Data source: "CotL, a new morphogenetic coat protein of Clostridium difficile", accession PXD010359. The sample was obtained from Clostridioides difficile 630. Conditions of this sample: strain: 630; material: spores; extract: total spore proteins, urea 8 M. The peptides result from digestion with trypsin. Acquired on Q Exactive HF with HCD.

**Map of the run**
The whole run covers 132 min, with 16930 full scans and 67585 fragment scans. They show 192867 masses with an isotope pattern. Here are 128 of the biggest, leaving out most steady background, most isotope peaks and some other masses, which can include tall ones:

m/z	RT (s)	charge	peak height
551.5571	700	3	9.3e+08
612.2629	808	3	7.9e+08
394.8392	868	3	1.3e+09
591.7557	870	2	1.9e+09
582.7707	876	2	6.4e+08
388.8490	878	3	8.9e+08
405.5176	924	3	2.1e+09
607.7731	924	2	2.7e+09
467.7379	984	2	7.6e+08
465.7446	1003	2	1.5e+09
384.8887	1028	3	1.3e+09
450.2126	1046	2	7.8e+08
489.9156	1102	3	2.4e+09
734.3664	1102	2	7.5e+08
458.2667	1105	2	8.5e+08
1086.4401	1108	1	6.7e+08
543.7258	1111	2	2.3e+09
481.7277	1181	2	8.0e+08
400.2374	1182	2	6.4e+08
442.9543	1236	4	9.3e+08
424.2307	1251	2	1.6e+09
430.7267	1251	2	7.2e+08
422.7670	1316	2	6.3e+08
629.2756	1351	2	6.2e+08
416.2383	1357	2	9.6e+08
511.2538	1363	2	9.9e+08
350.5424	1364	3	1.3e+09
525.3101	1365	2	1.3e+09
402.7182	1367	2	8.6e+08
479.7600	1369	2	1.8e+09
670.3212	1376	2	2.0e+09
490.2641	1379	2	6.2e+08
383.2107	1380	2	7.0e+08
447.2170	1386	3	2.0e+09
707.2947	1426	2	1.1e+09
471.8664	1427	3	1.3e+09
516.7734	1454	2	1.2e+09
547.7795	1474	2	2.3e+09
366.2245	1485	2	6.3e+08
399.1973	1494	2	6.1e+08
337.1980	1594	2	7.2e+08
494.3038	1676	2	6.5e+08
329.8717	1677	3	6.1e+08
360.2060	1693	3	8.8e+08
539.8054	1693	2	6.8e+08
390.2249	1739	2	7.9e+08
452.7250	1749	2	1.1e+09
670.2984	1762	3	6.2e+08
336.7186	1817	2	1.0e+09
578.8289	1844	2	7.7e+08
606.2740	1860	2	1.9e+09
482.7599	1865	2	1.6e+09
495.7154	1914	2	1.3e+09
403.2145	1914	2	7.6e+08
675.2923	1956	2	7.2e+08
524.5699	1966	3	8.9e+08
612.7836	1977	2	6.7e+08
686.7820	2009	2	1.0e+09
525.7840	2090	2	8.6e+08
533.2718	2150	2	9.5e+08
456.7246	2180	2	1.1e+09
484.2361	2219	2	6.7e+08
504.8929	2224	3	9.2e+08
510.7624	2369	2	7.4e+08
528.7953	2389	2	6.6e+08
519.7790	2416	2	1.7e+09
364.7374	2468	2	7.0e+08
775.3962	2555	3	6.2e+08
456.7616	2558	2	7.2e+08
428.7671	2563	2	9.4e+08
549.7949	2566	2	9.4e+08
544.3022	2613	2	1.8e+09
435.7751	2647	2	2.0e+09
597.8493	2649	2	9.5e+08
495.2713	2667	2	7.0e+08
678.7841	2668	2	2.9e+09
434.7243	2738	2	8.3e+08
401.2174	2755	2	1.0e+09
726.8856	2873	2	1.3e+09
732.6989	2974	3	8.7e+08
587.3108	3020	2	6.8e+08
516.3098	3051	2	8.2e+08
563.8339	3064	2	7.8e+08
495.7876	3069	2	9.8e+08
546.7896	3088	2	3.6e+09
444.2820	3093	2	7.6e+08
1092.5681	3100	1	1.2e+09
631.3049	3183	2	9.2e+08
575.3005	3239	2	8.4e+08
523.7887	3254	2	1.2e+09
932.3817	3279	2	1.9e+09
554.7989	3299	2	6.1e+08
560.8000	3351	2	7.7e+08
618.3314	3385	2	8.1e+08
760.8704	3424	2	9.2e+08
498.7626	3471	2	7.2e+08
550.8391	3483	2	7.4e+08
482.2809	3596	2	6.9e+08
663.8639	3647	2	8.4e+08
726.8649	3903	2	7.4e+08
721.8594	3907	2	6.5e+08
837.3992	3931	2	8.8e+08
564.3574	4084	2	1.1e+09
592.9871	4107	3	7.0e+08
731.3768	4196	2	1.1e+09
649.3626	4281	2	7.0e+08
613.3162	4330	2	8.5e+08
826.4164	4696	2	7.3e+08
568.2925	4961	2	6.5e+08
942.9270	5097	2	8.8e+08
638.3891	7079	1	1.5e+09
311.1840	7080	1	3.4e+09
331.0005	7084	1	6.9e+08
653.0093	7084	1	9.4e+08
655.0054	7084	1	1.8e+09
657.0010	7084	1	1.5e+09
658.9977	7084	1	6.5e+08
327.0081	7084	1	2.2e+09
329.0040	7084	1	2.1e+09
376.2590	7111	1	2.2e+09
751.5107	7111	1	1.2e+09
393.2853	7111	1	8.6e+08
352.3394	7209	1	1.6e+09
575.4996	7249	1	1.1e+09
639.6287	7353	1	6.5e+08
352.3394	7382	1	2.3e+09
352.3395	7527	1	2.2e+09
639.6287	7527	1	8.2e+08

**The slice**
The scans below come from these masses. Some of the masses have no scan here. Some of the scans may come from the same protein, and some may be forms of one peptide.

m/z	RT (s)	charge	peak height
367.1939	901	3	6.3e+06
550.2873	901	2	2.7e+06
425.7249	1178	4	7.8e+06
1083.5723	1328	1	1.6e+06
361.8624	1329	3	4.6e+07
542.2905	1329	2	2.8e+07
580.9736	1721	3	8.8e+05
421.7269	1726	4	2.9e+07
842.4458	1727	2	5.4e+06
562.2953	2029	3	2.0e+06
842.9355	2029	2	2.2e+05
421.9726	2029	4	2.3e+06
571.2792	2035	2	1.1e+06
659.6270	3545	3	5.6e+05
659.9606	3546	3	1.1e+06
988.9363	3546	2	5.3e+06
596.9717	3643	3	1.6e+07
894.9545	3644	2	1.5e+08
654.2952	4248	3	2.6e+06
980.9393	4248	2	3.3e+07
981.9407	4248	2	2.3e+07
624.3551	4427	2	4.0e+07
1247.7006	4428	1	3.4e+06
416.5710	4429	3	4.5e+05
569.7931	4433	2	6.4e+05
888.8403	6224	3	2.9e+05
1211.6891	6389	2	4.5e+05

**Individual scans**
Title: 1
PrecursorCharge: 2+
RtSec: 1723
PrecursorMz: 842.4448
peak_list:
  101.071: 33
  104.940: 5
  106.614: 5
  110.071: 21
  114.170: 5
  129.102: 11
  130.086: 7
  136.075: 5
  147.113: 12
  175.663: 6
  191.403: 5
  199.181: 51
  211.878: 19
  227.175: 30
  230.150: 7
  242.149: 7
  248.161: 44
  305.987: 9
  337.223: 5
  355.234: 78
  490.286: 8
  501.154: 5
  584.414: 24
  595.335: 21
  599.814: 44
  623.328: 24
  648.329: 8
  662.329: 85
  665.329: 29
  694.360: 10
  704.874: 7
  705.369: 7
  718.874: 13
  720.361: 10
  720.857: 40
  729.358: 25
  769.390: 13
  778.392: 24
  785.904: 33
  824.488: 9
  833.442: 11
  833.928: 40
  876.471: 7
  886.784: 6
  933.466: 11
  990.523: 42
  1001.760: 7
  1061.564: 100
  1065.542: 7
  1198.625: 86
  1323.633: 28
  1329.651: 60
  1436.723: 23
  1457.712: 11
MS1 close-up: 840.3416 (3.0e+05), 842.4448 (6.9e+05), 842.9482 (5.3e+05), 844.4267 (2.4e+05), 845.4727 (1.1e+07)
Ranked matches:
1) ILQMHANTREEITK [confident, 99%]
Assignments:
101.071  immonium Q
110.071  immonium H
129.102  y1-H2O
130.086  y1-NH3
147.113  y1
199.181  a2
227.175  b2
230.150  y2-H2O
242.149  LQ internal
248.161  y2
337.223  b3-H2O
355.234  b3
490.286  y4
595.335  a5
599.814  y10²⁺
623.328  b5
662.329  b11²⁺
665.329  y11²⁺
694.360  b6
718.874  b12²⁺
720.361  y12-H2O²⁺
720.857  y12-NH3²⁺
729.358  y12²⁺
769.390  b13²⁺
785.904  y13²⁺
833.442  precursor-H2O²⁺
833.928  precursor-NH3²⁺
876.471  y7
990.523  y8
1061.564  y9
1065.542  b9
1198.625  y10
1323.633  b11
1329.651  y11
1436.723  b12
1457.712  y12

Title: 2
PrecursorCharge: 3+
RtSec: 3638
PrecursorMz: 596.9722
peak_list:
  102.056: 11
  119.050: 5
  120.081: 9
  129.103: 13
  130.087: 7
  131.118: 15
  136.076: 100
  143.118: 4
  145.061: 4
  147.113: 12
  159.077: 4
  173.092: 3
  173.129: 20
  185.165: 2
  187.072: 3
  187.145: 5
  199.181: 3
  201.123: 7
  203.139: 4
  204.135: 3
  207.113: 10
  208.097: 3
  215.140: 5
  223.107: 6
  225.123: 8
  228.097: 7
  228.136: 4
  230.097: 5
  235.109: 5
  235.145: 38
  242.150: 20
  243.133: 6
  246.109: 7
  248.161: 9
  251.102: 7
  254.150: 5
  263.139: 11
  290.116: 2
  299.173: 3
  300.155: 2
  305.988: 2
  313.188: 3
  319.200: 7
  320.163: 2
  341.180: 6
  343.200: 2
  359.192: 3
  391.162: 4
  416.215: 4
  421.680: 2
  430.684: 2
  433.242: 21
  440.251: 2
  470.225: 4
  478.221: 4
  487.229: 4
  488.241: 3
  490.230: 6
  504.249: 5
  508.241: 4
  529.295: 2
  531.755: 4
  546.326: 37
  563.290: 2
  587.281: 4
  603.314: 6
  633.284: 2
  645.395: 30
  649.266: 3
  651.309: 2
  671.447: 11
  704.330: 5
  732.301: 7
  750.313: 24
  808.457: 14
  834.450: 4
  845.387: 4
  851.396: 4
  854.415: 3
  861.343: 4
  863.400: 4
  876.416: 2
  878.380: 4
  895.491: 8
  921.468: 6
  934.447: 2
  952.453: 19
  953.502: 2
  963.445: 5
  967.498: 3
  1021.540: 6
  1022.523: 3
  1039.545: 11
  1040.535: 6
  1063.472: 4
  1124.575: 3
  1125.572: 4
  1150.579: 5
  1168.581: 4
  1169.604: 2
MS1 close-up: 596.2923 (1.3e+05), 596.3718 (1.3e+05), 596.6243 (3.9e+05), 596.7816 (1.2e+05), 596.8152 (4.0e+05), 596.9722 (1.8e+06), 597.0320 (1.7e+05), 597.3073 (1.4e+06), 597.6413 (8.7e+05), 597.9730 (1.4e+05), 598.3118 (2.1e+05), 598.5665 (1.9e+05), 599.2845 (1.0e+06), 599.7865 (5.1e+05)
Ranked matches:
1) VYSGTLESGSYVLNATK [confident, 99%]
Assignments:
102.056  immonium E
129.103  y1-H2O
130.087  y1-NH3
136.076  immonium Y
145.061  SG internal
147.113  y1
159.077  GT internal
173.092  AT internal
187.145  TL-CO internal
215.140  TL internal
223.107  YS-CO internal
225.123  LE-H2O internal
228.097  SGT-H2O internal
228.136  LN internal
235.145  a2
243.133  LE internal
246.109  SGT internal
248.161  y2
251.102  YS internal
263.139  b2
299.173  LNA internal
319.200  y3
359.192  SGTL internal
416.215  y4-NH3
433.242  y4
490.230  b5-H2O
508.241  b5
529.295  y5-NH3
546.326  y5
603.314  b6-H2O
645.395  y6
808.457  y7
876.416  b9-H2O
895.491  y8
963.445  b10-H2O
1021.540  y10-H2O
1022.523  y10-NH3
1039.545  y10
1150.579  y11-H2O
1168.581  y11

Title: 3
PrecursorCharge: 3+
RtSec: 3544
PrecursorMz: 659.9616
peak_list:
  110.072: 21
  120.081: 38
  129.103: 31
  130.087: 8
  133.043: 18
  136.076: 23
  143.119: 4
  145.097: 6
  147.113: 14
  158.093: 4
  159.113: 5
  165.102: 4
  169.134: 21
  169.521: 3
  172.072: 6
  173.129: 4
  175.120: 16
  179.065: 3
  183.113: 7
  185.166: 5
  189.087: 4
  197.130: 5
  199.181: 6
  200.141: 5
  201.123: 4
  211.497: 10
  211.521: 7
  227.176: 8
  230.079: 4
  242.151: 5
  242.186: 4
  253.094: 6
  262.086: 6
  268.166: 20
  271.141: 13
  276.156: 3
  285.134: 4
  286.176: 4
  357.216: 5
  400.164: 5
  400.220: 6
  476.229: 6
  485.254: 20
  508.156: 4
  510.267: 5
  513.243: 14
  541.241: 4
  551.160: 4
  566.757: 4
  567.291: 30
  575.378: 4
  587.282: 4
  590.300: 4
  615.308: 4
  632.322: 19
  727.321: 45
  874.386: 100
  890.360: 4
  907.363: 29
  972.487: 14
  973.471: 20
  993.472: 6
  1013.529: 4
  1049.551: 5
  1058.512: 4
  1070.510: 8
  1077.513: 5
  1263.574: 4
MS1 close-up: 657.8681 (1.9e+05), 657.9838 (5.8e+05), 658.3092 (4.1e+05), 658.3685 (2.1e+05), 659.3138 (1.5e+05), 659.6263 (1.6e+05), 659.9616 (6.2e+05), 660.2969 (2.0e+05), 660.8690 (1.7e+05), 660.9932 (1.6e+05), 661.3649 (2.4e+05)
Ranked matches:
1) ATIAC(+57.02)EM(+15.99)NPVFC(+57.02)GTAYR at M+1 [confident, 99%]
Assignments:
120.081  immonium F
133.043  immonium C(cam)
136.076  immonium Y
145.097  a2
158.093  y1-NH3
169.134  PV-CO internal
175.120  y1
197.130  PV internal
262.086  M(+15.99)N internal
268.166  b3-H2O
286.176  b3
357.216  b4
508.156  AC(+57.02)EM(+15.99) internal
510.267  y4
551.160  C(+57.02)EM(+15.99)N internal
567.291  y5
727.321  y6
874.386  y7
907.363  b8
973.471  y8
1070.510  y9

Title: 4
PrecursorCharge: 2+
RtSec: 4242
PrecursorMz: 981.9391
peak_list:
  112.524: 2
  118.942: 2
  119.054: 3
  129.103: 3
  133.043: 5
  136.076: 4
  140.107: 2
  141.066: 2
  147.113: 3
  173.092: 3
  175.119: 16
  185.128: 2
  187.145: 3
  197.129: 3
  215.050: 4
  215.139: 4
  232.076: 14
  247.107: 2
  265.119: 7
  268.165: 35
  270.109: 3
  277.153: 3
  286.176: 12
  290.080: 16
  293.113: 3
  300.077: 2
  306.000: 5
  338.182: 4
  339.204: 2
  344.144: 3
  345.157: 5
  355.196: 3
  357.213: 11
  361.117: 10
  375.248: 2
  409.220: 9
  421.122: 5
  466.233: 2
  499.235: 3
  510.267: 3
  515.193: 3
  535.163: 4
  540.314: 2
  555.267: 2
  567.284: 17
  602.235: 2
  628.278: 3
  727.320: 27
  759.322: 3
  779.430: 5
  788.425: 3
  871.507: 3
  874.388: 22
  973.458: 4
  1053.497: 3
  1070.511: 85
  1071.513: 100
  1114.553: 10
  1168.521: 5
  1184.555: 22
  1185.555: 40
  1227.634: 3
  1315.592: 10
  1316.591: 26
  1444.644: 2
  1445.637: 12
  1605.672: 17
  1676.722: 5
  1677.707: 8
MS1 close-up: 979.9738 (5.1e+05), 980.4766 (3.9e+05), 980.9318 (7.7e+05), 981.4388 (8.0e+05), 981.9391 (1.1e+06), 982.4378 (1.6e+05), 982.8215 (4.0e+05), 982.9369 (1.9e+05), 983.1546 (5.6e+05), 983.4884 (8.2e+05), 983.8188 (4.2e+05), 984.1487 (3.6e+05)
Ranked matches:
1) ATIAC(+57.02)EMN(+0.98)PVFC(+57.02)GTAYR at M+1 [likely, 70%]
2) ATIAC(+57.02)EMNPVFC(+57.02)GTAYR at M+2 [unlikely, 20%]
Deamidation and a 13C precursor both add about 1 Da.
Assignments (first sequence):
133.043  immonium C(cam)
136.076  immonium Y
173.092  b2
175.119  y1
185.128  IA internal
187.145  TI-CO internal
197.129  PV internal
215.139  TI internal
232.076  AC(+57.02) internal
268.165  b3-H2O
286.176  b3
290.080  C(+57.02)E internal
338.182  y2
339.204  b4-H2O
345.157  IAC(+57.02) internal
357.213  b4
361.117  AC(+57.02)E internal
409.220  y3
421.122  C(+57.02)EM internal
499.235  b5-H2O
510.267  y4
567.284  y5
628.278  b6-H2O
727.320  y6
759.322  b7-H2O
874.388  y7
973.458  y8
1053.497  y9-NH3
1070.511  y9
1071.513  y9+i
1168.521  y10-NH3
1185.555  y10
1316.591  y11
1445.637  y12
1605.672  y13

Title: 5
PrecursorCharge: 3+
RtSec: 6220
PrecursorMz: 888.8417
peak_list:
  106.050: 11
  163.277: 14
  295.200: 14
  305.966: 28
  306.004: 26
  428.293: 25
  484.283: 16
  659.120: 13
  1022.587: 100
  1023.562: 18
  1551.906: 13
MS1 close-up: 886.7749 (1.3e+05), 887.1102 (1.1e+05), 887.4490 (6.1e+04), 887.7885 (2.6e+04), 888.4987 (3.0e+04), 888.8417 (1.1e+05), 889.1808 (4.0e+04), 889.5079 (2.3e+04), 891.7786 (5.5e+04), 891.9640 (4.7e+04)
Ranked matches:
1) NKGVQLVIDAVLDYLPAPTDIPAIK at M+1 [possible, 60%]
Assignments:
428.293  y4
484.283  b9²⁺
1022.587  y10

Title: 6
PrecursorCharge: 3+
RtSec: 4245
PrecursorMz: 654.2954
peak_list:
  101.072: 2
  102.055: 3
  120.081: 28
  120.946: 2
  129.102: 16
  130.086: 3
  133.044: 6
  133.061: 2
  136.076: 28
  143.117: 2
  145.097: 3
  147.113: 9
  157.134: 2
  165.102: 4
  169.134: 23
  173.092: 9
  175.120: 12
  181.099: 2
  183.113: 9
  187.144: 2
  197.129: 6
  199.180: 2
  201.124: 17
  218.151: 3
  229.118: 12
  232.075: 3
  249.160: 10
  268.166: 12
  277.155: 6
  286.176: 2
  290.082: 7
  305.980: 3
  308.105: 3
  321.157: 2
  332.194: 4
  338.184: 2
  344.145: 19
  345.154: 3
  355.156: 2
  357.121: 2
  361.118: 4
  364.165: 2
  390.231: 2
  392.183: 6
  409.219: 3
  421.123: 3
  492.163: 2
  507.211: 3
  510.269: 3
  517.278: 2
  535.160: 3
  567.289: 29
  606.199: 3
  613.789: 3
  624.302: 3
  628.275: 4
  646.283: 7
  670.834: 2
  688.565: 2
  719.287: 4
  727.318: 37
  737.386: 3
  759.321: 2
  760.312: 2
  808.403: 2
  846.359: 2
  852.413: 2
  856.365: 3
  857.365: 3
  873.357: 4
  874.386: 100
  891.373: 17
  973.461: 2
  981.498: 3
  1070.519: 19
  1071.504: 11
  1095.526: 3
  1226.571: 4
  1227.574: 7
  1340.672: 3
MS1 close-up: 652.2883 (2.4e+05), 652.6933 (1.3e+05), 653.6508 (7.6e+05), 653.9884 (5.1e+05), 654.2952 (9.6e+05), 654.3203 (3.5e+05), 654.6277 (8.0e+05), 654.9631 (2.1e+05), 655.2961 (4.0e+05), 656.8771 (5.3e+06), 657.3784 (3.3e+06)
Ranked matches:
1) ATIAC(+57.02)EMNPVFC(+57.02)GTAYR [confident, 99%]
Assignments:
102.055  immonium E
120.081  immonium F
133.044  immonium C(cam)
136.076  immonium Y
145.097  a2
169.134  PV-CO internal
173.092  b2
175.120  y1
197.129  PV internal
232.075  AC(+57.02) internal
268.166  b3-H2O
286.176  b3
290.082  C(+57.02)E internal
308.105  FC(+57.02) internal
321.157  y2-NH3
338.184  y2
355.156  y6-H2O²⁺
361.118  AC(+57.02)E internal
364.165  y6²⁺
409.219  y3
421.123  C(+57.02)EM internal
510.269  y4
567.289  y5
628.275  b6-H2O
646.283  b6
727.318  y6
759.321  b7-H2O
857.365  y7-NH3
873.357  b8-H2O
874.386  y7
891.373  b8
973.461  y8
1070.519  y9
Another precursor seems to contribute: LDDLYIMDKDIYENAK/3 at m/z 653.65, with y1 147.113, y2 218.151, b2 229.118, y3 332.194, b3 344.145, y5 624.302, y6 737.386, y7 852.413, y10 1226.571

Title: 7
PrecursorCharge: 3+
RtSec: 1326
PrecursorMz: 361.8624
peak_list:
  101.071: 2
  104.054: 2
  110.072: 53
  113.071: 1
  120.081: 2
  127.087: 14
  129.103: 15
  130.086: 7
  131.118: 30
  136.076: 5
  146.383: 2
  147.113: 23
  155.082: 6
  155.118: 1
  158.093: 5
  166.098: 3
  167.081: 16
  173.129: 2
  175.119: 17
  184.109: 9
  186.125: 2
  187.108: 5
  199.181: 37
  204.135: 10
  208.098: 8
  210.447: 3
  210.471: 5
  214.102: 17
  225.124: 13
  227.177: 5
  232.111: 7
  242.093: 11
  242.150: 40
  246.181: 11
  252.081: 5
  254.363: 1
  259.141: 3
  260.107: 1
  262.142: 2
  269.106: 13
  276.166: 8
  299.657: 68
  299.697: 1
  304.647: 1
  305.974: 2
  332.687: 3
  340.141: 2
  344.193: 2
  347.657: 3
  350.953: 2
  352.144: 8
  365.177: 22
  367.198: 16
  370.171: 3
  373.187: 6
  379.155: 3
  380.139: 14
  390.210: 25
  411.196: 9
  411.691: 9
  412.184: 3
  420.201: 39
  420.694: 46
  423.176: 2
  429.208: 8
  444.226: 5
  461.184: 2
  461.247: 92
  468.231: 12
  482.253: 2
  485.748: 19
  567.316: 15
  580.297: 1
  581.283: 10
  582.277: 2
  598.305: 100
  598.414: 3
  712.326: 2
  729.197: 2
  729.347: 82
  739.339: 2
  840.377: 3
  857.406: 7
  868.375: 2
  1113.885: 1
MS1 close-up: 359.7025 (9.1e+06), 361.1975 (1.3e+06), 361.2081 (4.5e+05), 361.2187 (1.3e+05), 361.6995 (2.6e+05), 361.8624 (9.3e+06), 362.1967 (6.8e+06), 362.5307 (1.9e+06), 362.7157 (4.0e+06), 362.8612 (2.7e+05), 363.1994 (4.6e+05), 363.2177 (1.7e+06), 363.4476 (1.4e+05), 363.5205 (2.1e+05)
Compared with scan 1, this peptide measures about 600.31 Da lighter. Recurring here: scan 1's b2. Shifted by that mass, divided by the ion's charge: scan 1's y7 to 276.166 (y2 here), y8 to 390.210 (y3 here), y9 to 461.247 (y4 here), y10 to 598.305 (y5 here), y10²⁺ to 299.657 (y5²⁺ here).
Ranked matches:
1) ILQMHANTR [confident, 99%]
Assignments:
101.071  immonium Q
104.054  immonium M
110.072  immonium H
158.093  y1-NH3
175.119  y1
199.181  a2
227.177  b2
232.111  QM-CO internal
242.150  LQ internal
259.141  y2-NH3
260.107  QM internal
269.106  MH internal
276.166  y2
299.657  y5²⁺
365.177  y6²⁺
373.187  y3-NH3
390.210  y3
420.201  y7-H2O²⁺
420.694  y7-NH3²⁺
429.208  y7²⁺
461.247  y4
485.748  y8²⁺
580.297  y5-H2O
581.283  y5-NH3
598.305  y5
712.326  y6-NH3
729.347  y6
840.377  y7-NH3
857.406  y7

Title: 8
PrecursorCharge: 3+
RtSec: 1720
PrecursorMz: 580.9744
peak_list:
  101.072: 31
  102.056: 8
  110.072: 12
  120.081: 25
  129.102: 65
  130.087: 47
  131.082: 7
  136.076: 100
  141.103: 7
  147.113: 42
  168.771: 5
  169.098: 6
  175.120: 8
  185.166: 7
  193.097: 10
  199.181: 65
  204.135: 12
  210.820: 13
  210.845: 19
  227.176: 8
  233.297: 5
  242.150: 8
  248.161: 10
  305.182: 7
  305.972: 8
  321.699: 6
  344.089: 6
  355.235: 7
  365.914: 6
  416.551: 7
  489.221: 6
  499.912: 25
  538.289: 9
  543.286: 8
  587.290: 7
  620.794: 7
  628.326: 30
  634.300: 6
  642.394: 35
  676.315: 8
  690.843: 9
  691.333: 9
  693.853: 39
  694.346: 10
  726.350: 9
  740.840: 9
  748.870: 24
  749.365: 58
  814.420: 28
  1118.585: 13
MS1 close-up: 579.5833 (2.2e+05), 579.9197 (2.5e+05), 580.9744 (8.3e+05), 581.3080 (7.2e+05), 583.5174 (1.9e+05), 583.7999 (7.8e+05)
Ranked matches:
1) ILQMHANTREE(+57.02)ITK [unlikely, 35%]
2) ILQMHANTRE(+57.02)EITK [unlikely, 35%]
Too few site-determining ions to place the modification firmly.
Assignments (first sequence):
101.072  immonium Q
102.056  immonium E
110.072  immonium H
129.102  y1-H2O
130.087  y1-NH3
147.113  y1
199.181  a2
227.176  b2
242.150  LQ internal
248.161  y2
355.235  b3
628.326  y10²⁺
690.843  b11²⁺
693.853  y11²⁺
748.870  y12-H2O²⁺
749.365  y12-NH3²⁺
814.420  y13²⁺
1118.585  y9

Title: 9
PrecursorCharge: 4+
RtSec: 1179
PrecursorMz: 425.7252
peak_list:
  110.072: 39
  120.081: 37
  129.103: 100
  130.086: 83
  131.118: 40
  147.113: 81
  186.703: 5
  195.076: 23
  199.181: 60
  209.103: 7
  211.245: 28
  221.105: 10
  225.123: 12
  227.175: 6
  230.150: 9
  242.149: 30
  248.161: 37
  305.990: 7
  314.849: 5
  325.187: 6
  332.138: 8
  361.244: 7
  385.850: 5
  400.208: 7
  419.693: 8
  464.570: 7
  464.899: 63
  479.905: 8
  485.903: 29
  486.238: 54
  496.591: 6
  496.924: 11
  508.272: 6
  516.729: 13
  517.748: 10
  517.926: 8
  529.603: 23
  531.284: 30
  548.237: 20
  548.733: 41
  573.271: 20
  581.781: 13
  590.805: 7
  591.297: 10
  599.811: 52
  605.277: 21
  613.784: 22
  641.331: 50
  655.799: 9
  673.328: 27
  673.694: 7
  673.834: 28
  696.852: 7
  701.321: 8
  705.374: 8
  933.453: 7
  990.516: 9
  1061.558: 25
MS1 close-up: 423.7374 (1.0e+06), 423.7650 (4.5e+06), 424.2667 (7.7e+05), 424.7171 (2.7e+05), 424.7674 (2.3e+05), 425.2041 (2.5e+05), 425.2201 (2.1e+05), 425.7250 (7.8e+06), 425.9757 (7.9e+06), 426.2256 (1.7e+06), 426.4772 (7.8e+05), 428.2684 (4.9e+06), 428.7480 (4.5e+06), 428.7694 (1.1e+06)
Relative to scan 1, the neutral mass is about 16.00 Da heavier. Recurring here: scan 1's b2, y1, y2, y8, y9 and y10²⁺. Shifted by that mass, divided by the ion's charge: scan 1's y11²⁺ to 673.328.
Ranked matches:
1) ILQM(+15.99)HANTREEITK [confident, 99%]
Assignments:
110.072  immonium H
129.103  y1-H2O
130.086  y1-NH3
147.113  y1
199.181  a2
227.175  b2
230.150  y2-H2O
248.161  y2
361.244  y3
400.208  y10³⁺
529.603  y13³⁺
531.284  y9²⁺
590.805  y10-H2O²⁺
591.297  y10-NH3²⁺
599.811  y10²⁺
641.331  y11-CH4SO²⁺
673.328  y11²⁺
673.834  y11²⁺+i
990.516  y8
1061.558  y9

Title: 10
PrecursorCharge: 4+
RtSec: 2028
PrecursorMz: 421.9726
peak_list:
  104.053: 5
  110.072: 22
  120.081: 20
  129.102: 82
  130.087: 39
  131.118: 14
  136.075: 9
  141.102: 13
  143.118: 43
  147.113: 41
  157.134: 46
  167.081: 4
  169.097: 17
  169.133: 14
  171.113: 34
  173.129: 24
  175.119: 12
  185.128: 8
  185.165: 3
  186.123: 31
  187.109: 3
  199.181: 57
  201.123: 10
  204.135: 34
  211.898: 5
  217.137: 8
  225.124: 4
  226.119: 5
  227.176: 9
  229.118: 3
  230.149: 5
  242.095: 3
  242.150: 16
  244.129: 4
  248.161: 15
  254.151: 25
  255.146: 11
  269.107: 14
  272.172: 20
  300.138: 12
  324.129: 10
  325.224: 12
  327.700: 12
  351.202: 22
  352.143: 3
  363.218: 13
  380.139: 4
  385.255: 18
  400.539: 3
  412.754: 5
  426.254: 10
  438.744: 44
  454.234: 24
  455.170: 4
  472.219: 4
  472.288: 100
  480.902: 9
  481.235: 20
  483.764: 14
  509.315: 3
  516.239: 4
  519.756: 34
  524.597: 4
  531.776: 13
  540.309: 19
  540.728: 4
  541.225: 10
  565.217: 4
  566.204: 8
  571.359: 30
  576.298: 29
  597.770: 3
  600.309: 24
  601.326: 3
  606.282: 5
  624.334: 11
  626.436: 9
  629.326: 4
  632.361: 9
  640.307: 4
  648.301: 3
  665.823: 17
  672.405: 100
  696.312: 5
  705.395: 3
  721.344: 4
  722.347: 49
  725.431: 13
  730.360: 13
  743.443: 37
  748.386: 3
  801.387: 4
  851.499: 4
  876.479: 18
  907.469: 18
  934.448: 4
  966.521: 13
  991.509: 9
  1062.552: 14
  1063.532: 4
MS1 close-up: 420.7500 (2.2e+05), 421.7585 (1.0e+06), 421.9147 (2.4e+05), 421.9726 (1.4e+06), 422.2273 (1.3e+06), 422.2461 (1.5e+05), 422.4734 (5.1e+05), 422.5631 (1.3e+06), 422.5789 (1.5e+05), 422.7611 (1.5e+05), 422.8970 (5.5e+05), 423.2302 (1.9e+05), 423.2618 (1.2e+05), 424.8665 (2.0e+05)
Relative to scan 1, the neutral mass is about 0.99 Da heavier. Shared peaks include that scan's b2, y1, y2 and y7. Moved by the same mass, divided by the ion's charge: that scan's y8 to 991.509, y9 to 1062.552, y10²⁺ to 600.309, y11²⁺ to 665.823.
Ranked matches:
1) ILQMHAN(+0.98)TREEITK [confident, 99%]
Assignments:
104.053  immonium M
110.072  immonium H
129.102  y1-H2O
130.087  y1-NH3
147.113  y1
199.181  a2
227.176  b2
230.149  y2-H2O
248.161  y2
324.129  HAN(+0.98) internal
400.539  y10³⁺
438.744  y7²⁺
455.170  MHAN(+0.98) internal
516.239  TREE internal
524.597  y13³⁺
531.776  y9²⁺
600.309  y10²⁺
601.326  y5-H2O
665.823  y11²⁺
721.344  y12-NH3²⁺
876.479  y7
991.509  y8
1062.552  y9

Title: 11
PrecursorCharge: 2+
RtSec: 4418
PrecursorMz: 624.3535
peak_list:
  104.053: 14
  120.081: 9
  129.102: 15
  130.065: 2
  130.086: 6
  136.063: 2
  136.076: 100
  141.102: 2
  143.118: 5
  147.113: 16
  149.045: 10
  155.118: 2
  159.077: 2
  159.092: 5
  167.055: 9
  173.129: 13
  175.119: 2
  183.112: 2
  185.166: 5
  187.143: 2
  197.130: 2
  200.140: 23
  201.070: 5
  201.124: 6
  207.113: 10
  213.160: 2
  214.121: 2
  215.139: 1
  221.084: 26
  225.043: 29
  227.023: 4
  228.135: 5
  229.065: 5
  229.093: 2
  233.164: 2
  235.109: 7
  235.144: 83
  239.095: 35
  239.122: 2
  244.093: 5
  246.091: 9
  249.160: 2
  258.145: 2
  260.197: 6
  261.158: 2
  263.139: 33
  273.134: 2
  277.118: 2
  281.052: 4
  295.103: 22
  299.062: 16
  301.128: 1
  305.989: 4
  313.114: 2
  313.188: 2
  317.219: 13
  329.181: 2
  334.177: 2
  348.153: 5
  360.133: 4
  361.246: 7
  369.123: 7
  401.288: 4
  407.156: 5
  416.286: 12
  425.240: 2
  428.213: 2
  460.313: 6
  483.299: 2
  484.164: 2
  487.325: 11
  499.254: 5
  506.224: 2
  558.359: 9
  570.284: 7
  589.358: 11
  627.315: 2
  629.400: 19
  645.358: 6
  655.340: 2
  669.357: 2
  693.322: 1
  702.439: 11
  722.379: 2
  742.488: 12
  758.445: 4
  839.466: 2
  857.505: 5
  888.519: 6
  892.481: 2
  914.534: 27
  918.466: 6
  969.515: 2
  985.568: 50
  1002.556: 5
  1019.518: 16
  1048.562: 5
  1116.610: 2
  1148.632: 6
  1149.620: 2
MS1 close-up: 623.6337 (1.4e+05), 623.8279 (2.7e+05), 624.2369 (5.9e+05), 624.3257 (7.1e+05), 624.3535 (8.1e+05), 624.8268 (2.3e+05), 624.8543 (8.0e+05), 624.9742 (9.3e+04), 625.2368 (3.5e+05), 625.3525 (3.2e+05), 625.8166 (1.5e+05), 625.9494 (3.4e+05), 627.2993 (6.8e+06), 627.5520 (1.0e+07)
Ranked matches:
1) VYAGDIAAAVGLK [confident, 99%]
Assignments:
129.102  y1-H2O
130.086  y1-NH3
136.076  immonium Y
147.113  y1
207.113  YA-CO internal
214.121  AAA internal
228.135  AVG internal
235.109  YA internal
235.144  a2
244.093  AGD internal
260.197  y2
263.139  b2
313.188  AAAV internal
317.219  y3
334.177  b3
407.156  YAGD internal
416.286  y4
487.325  y5
506.224  b5
558.359  y6
629.400  y7
742.488  y8
857.505  y9
914.534  y10
985.568  y11
1148.632  y12
Another precursor seems to contribute: MNNWIEVTIK/2 at m/z 624.33, with b2 246.091, b3 360.133, y3 361.246, y4 460.313, y5 589.358, y6 702.439, y7 888.519, y9 1116.610

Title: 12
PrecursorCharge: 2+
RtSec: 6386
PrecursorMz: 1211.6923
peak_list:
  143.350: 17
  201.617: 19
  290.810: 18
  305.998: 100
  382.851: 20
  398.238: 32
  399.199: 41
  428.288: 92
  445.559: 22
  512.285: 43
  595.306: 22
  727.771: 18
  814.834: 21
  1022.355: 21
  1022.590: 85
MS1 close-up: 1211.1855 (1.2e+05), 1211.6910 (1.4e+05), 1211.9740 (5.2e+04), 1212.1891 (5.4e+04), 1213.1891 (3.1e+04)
Ranked matches:
1) GVQLVIDAVLDYLPAPTDIPAIK at M+1 [possible, 60%]
Assignments:
398.238  b4
428.288  y4
595.306  PAPTDI internal
1022.590  y10

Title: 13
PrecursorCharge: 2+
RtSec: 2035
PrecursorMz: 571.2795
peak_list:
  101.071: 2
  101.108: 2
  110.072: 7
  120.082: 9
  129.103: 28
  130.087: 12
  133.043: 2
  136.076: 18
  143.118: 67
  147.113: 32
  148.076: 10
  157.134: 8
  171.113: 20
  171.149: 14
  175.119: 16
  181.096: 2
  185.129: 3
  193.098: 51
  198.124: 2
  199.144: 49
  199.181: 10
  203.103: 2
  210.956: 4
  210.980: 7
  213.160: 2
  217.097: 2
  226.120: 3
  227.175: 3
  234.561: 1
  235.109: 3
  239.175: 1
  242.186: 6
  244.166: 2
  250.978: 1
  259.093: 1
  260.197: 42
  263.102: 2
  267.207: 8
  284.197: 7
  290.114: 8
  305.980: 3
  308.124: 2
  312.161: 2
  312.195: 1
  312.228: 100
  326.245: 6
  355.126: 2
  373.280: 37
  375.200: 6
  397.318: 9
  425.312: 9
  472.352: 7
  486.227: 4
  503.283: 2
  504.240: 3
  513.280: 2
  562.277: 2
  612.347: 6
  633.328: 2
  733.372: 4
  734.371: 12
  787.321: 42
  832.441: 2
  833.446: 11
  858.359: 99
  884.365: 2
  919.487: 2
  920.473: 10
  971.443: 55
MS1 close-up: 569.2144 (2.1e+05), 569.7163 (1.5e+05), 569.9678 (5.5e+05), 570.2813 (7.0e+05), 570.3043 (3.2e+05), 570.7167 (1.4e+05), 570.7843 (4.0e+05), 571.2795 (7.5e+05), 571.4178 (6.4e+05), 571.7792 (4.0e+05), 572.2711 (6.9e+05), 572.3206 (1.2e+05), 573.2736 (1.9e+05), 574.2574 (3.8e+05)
Ranked matches:
1) GILAD(-18.01)GEEAER [likely, 65%]
2) GILADGE(-18.01)EAER [unlikely, 20%]
Too few site-determining ions to place the modification firmly.
Assignments (first sequence):
143.118  a2
171.113  b2
175.119  y1
284.197  b3
355.126  AD(-18.01)GE internal
375.200  y3
486.227  y9²⁺
504.240  y4
562.277  precursor-H2O²⁺
787.321  y7
858.359  y8
971.443  y9

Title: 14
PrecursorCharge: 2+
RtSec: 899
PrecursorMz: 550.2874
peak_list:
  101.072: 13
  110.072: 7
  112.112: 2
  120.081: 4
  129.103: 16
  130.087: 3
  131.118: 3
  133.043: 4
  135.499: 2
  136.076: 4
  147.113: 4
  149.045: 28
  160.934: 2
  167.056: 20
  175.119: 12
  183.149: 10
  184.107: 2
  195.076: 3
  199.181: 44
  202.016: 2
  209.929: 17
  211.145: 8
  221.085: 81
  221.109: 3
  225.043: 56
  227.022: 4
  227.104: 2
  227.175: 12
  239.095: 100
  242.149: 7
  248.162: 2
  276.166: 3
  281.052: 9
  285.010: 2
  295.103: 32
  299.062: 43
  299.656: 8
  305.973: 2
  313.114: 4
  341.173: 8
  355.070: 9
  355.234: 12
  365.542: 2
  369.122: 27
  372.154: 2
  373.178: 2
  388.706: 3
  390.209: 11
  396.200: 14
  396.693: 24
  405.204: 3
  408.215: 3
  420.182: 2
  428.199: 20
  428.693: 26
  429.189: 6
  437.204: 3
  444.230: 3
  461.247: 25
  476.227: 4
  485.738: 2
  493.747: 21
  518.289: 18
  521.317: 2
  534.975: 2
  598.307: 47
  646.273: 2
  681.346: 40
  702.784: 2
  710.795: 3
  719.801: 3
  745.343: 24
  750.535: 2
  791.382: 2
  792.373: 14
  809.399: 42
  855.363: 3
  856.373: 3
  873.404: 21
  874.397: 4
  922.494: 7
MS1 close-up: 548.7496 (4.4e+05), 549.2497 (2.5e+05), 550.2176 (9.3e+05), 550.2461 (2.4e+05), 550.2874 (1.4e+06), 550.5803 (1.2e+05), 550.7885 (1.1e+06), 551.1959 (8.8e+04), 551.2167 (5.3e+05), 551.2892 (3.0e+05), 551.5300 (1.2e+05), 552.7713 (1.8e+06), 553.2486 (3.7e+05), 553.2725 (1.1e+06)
Relative to scan 7, this peptide measures about 15.99 Da heavier. Shared peaks include that scan's b2, y1, y2, y3, y4, y5 and y5²⁺. Moved by the same mass, divided by the ion's charge: scan 7's y6 to 745.343, y6²⁺ to 373.178, y7 to 873.404, y7²⁺ to 437.204, y8²⁺ to 493.747.
Ranked matches:
1) ILQM(+15.99)HANTR [confident, 99%]
Assignments:
101.072  immonium Q
110.072  immonium H
175.119  y1
199.181  a2
227.175  b2
276.166  y2
299.656  y5²⁺
341.173  y6-CH4SO²⁺
355.234  b3
373.178  y6²⁺
390.209  y3
405.204  y7-CH4SO²⁺
428.199  y7-H2O²⁺
428.693  y7-NH3²⁺
437.204  y7²⁺
461.247  y4
493.747  y8²⁺
518.289  precursor-CH4SO²⁺
598.307  y5
681.346  y6-CH4SO
745.343  y6
809.399  y7-CH4SO
856.373  y7-NH3
873.404  y7

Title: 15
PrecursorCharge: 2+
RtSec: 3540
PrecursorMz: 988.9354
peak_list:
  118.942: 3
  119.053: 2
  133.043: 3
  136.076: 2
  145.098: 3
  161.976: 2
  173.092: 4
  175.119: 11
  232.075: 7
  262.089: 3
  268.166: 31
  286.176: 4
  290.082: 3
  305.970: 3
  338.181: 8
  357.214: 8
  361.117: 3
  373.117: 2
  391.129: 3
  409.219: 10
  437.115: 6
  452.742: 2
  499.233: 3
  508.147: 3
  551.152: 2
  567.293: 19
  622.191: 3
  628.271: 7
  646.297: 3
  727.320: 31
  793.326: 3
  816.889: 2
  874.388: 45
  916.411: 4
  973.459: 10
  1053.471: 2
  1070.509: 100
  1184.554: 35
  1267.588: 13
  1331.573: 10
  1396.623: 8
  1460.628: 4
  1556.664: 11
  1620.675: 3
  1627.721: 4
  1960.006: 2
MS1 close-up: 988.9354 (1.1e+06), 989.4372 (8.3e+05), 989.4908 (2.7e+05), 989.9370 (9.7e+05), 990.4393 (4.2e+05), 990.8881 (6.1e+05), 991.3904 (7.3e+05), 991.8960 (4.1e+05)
Against scan 6, this peptide measures about 15.99 Da heavier. The peaks in common include that scan's y1, y2, y3, y5, y6, y7, y8 and y9.
Ranked matches:
1) ATIAC(+57.02)EM(+15.99)NPVFC(+57.02)GTAYR [confident, 99%]
Assignments:
133.043  immonium C(cam)
136.076  immonium Y
145.098  a2
173.092  b2
175.119  y1
232.075  AC(+57.02) internal
268.166  b3-H2O
286.176  b3
290.082  C(+57.02)E internal
338.181  y2
357.214  b4
361.117  AC(+57.02)E internal
373.117  EM(+15.99)N-H2O internal
391.129  EM(+15.99)N internal
409.219  y3
437.115  C(+57.02)EM(+15.99) internal
499.233  b5-H2O
567.293  y5
628.271  b6-H2O
727.320  y6
793.326  b7
874.388  y7
973.459  y8
1053.471  y9-NH3
1070.509  y9
1184.554  y10
1267.588  y11-CH4SO
1331.573  y11
1460.628  y12
1556.664  y13-CH4SO
1620.675  y13

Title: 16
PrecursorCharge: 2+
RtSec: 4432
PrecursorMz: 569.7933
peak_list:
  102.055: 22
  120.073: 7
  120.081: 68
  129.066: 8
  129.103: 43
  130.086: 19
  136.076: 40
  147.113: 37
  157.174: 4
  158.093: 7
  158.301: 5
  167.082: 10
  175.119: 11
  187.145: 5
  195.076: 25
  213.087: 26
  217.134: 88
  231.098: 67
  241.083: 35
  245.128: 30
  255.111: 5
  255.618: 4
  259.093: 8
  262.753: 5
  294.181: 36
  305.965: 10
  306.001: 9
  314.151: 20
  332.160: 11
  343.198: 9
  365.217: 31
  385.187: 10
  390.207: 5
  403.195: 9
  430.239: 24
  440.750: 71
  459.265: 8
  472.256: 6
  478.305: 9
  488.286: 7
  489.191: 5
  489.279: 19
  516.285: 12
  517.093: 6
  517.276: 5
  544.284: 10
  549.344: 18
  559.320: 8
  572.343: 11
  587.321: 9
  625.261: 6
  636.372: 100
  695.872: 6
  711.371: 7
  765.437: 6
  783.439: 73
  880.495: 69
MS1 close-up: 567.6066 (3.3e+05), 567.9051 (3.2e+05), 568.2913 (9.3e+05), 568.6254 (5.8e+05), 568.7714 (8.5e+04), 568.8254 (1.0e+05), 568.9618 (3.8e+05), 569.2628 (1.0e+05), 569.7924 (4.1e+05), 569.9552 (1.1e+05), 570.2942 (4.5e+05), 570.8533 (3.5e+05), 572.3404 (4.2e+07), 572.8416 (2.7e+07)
Ranked matches:
1) EEPFSALAFK [confident, 99%]
Assignments:
102.055  a1
120.081  immonium F
129.103  y1-H2O
130.086  y1-NH3
147.113  y1
217.134  PF-CO internal
231.098  a2
241.083  b2-H2O
245.128  PF internal
259.093  b2
294.181  y2
314.151  PFS-H2O internal
332.160  PFS internal
343.198  SALA internal
365.217  y3
403.195  PFSA internal
440.750  y8²⁺
478.305  y4
516.285  PFSAL internal
549.344  y5
587.321  PFSALA internal
636.372  y6
765.437  y7-H2O
783.439  y7
880.495  y8

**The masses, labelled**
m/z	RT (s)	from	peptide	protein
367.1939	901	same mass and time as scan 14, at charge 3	ILQM(+15.99)HANTR	fusA
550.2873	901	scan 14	ILQM(+15.99)HANTR	fusA
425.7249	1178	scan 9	ILQM(+15.99)HANTREEITK	fusA
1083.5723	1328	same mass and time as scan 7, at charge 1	ILQMHANTR	fusA
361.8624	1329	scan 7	ILQMHANTR	fusA
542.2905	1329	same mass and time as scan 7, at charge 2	ILQMHANTR	fusA
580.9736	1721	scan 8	ILQMHANTREE(+57.02)ITK (only a guess)	fusA, if the peptide is right
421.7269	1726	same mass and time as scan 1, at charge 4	ILQMHANTREEITK	fusA
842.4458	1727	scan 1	ILQMHANTREEITK	fusA
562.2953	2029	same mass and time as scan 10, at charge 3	ILQMHAN(+0.98)TREEITK	fusA
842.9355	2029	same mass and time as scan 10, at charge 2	ILQMHAN(+0.98)TREEITK	fusA
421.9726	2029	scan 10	ILQMHAN(+0.98)TREEITK	fusA
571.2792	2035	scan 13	GILAD(-18.01)GEEAER (site uncertain)	fusA
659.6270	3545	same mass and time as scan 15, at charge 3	ATIAC(+57.02)EM(+15.99)NPVFC(+57.02)GTAYR	fusA
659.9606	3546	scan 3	ATIAC(+57.02)EM(+15.99)NPVFC(+57.02)GTAYR at M+1	fusA
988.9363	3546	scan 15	ATIAC(+57.02)EM(+15.99)NPVFC(+57.02)GTAYR	fusA
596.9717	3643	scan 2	VYSGTLESGSYVLNATK	fusA
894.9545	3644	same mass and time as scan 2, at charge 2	VYSGTLESGSYVLNATK	fusA
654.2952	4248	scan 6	ATIAC(+57.02)EMNPVFC(+57.02)GTAYR	fusA
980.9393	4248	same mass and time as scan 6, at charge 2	ATIAC(+57.02)EMNPVFC(+57.02)GTAYR	fusA
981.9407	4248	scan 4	ATIAC(+57.02)EMN(+0.98)PVFC(+57.02)GTAYR at M+1 (uncertain)	fusA
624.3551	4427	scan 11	VYAGDIAAAVGLK	fusA
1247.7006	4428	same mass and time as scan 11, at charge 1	VYAGDIAAAVGLK	fusA
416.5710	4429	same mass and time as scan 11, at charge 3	VYAGDIAAAVGLK	fusA
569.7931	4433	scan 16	EEPFSALAFK	fusA
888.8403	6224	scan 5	NKGVQLVIDAVLDYLPAPTDIPAIK at M+1 (uncertain)	fusA, if the peptide is right
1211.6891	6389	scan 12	GVQLVIDAVLDYLPAPTDIPAIK at M+1 (uncertain)	fusA, if the peptide is right

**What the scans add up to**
- Scans 1, 2, 3, 4, 6, 7, 9, 10, 11, 13, 14, 15 and 16: 7 peptides of Elongation factor G (fusA, Q18CF4). These scans cover residues 247-263, 289-299, 304-313, 328-344 and 353-379 of its 688 residues. Scans 5, 8 and 12 may belong here too.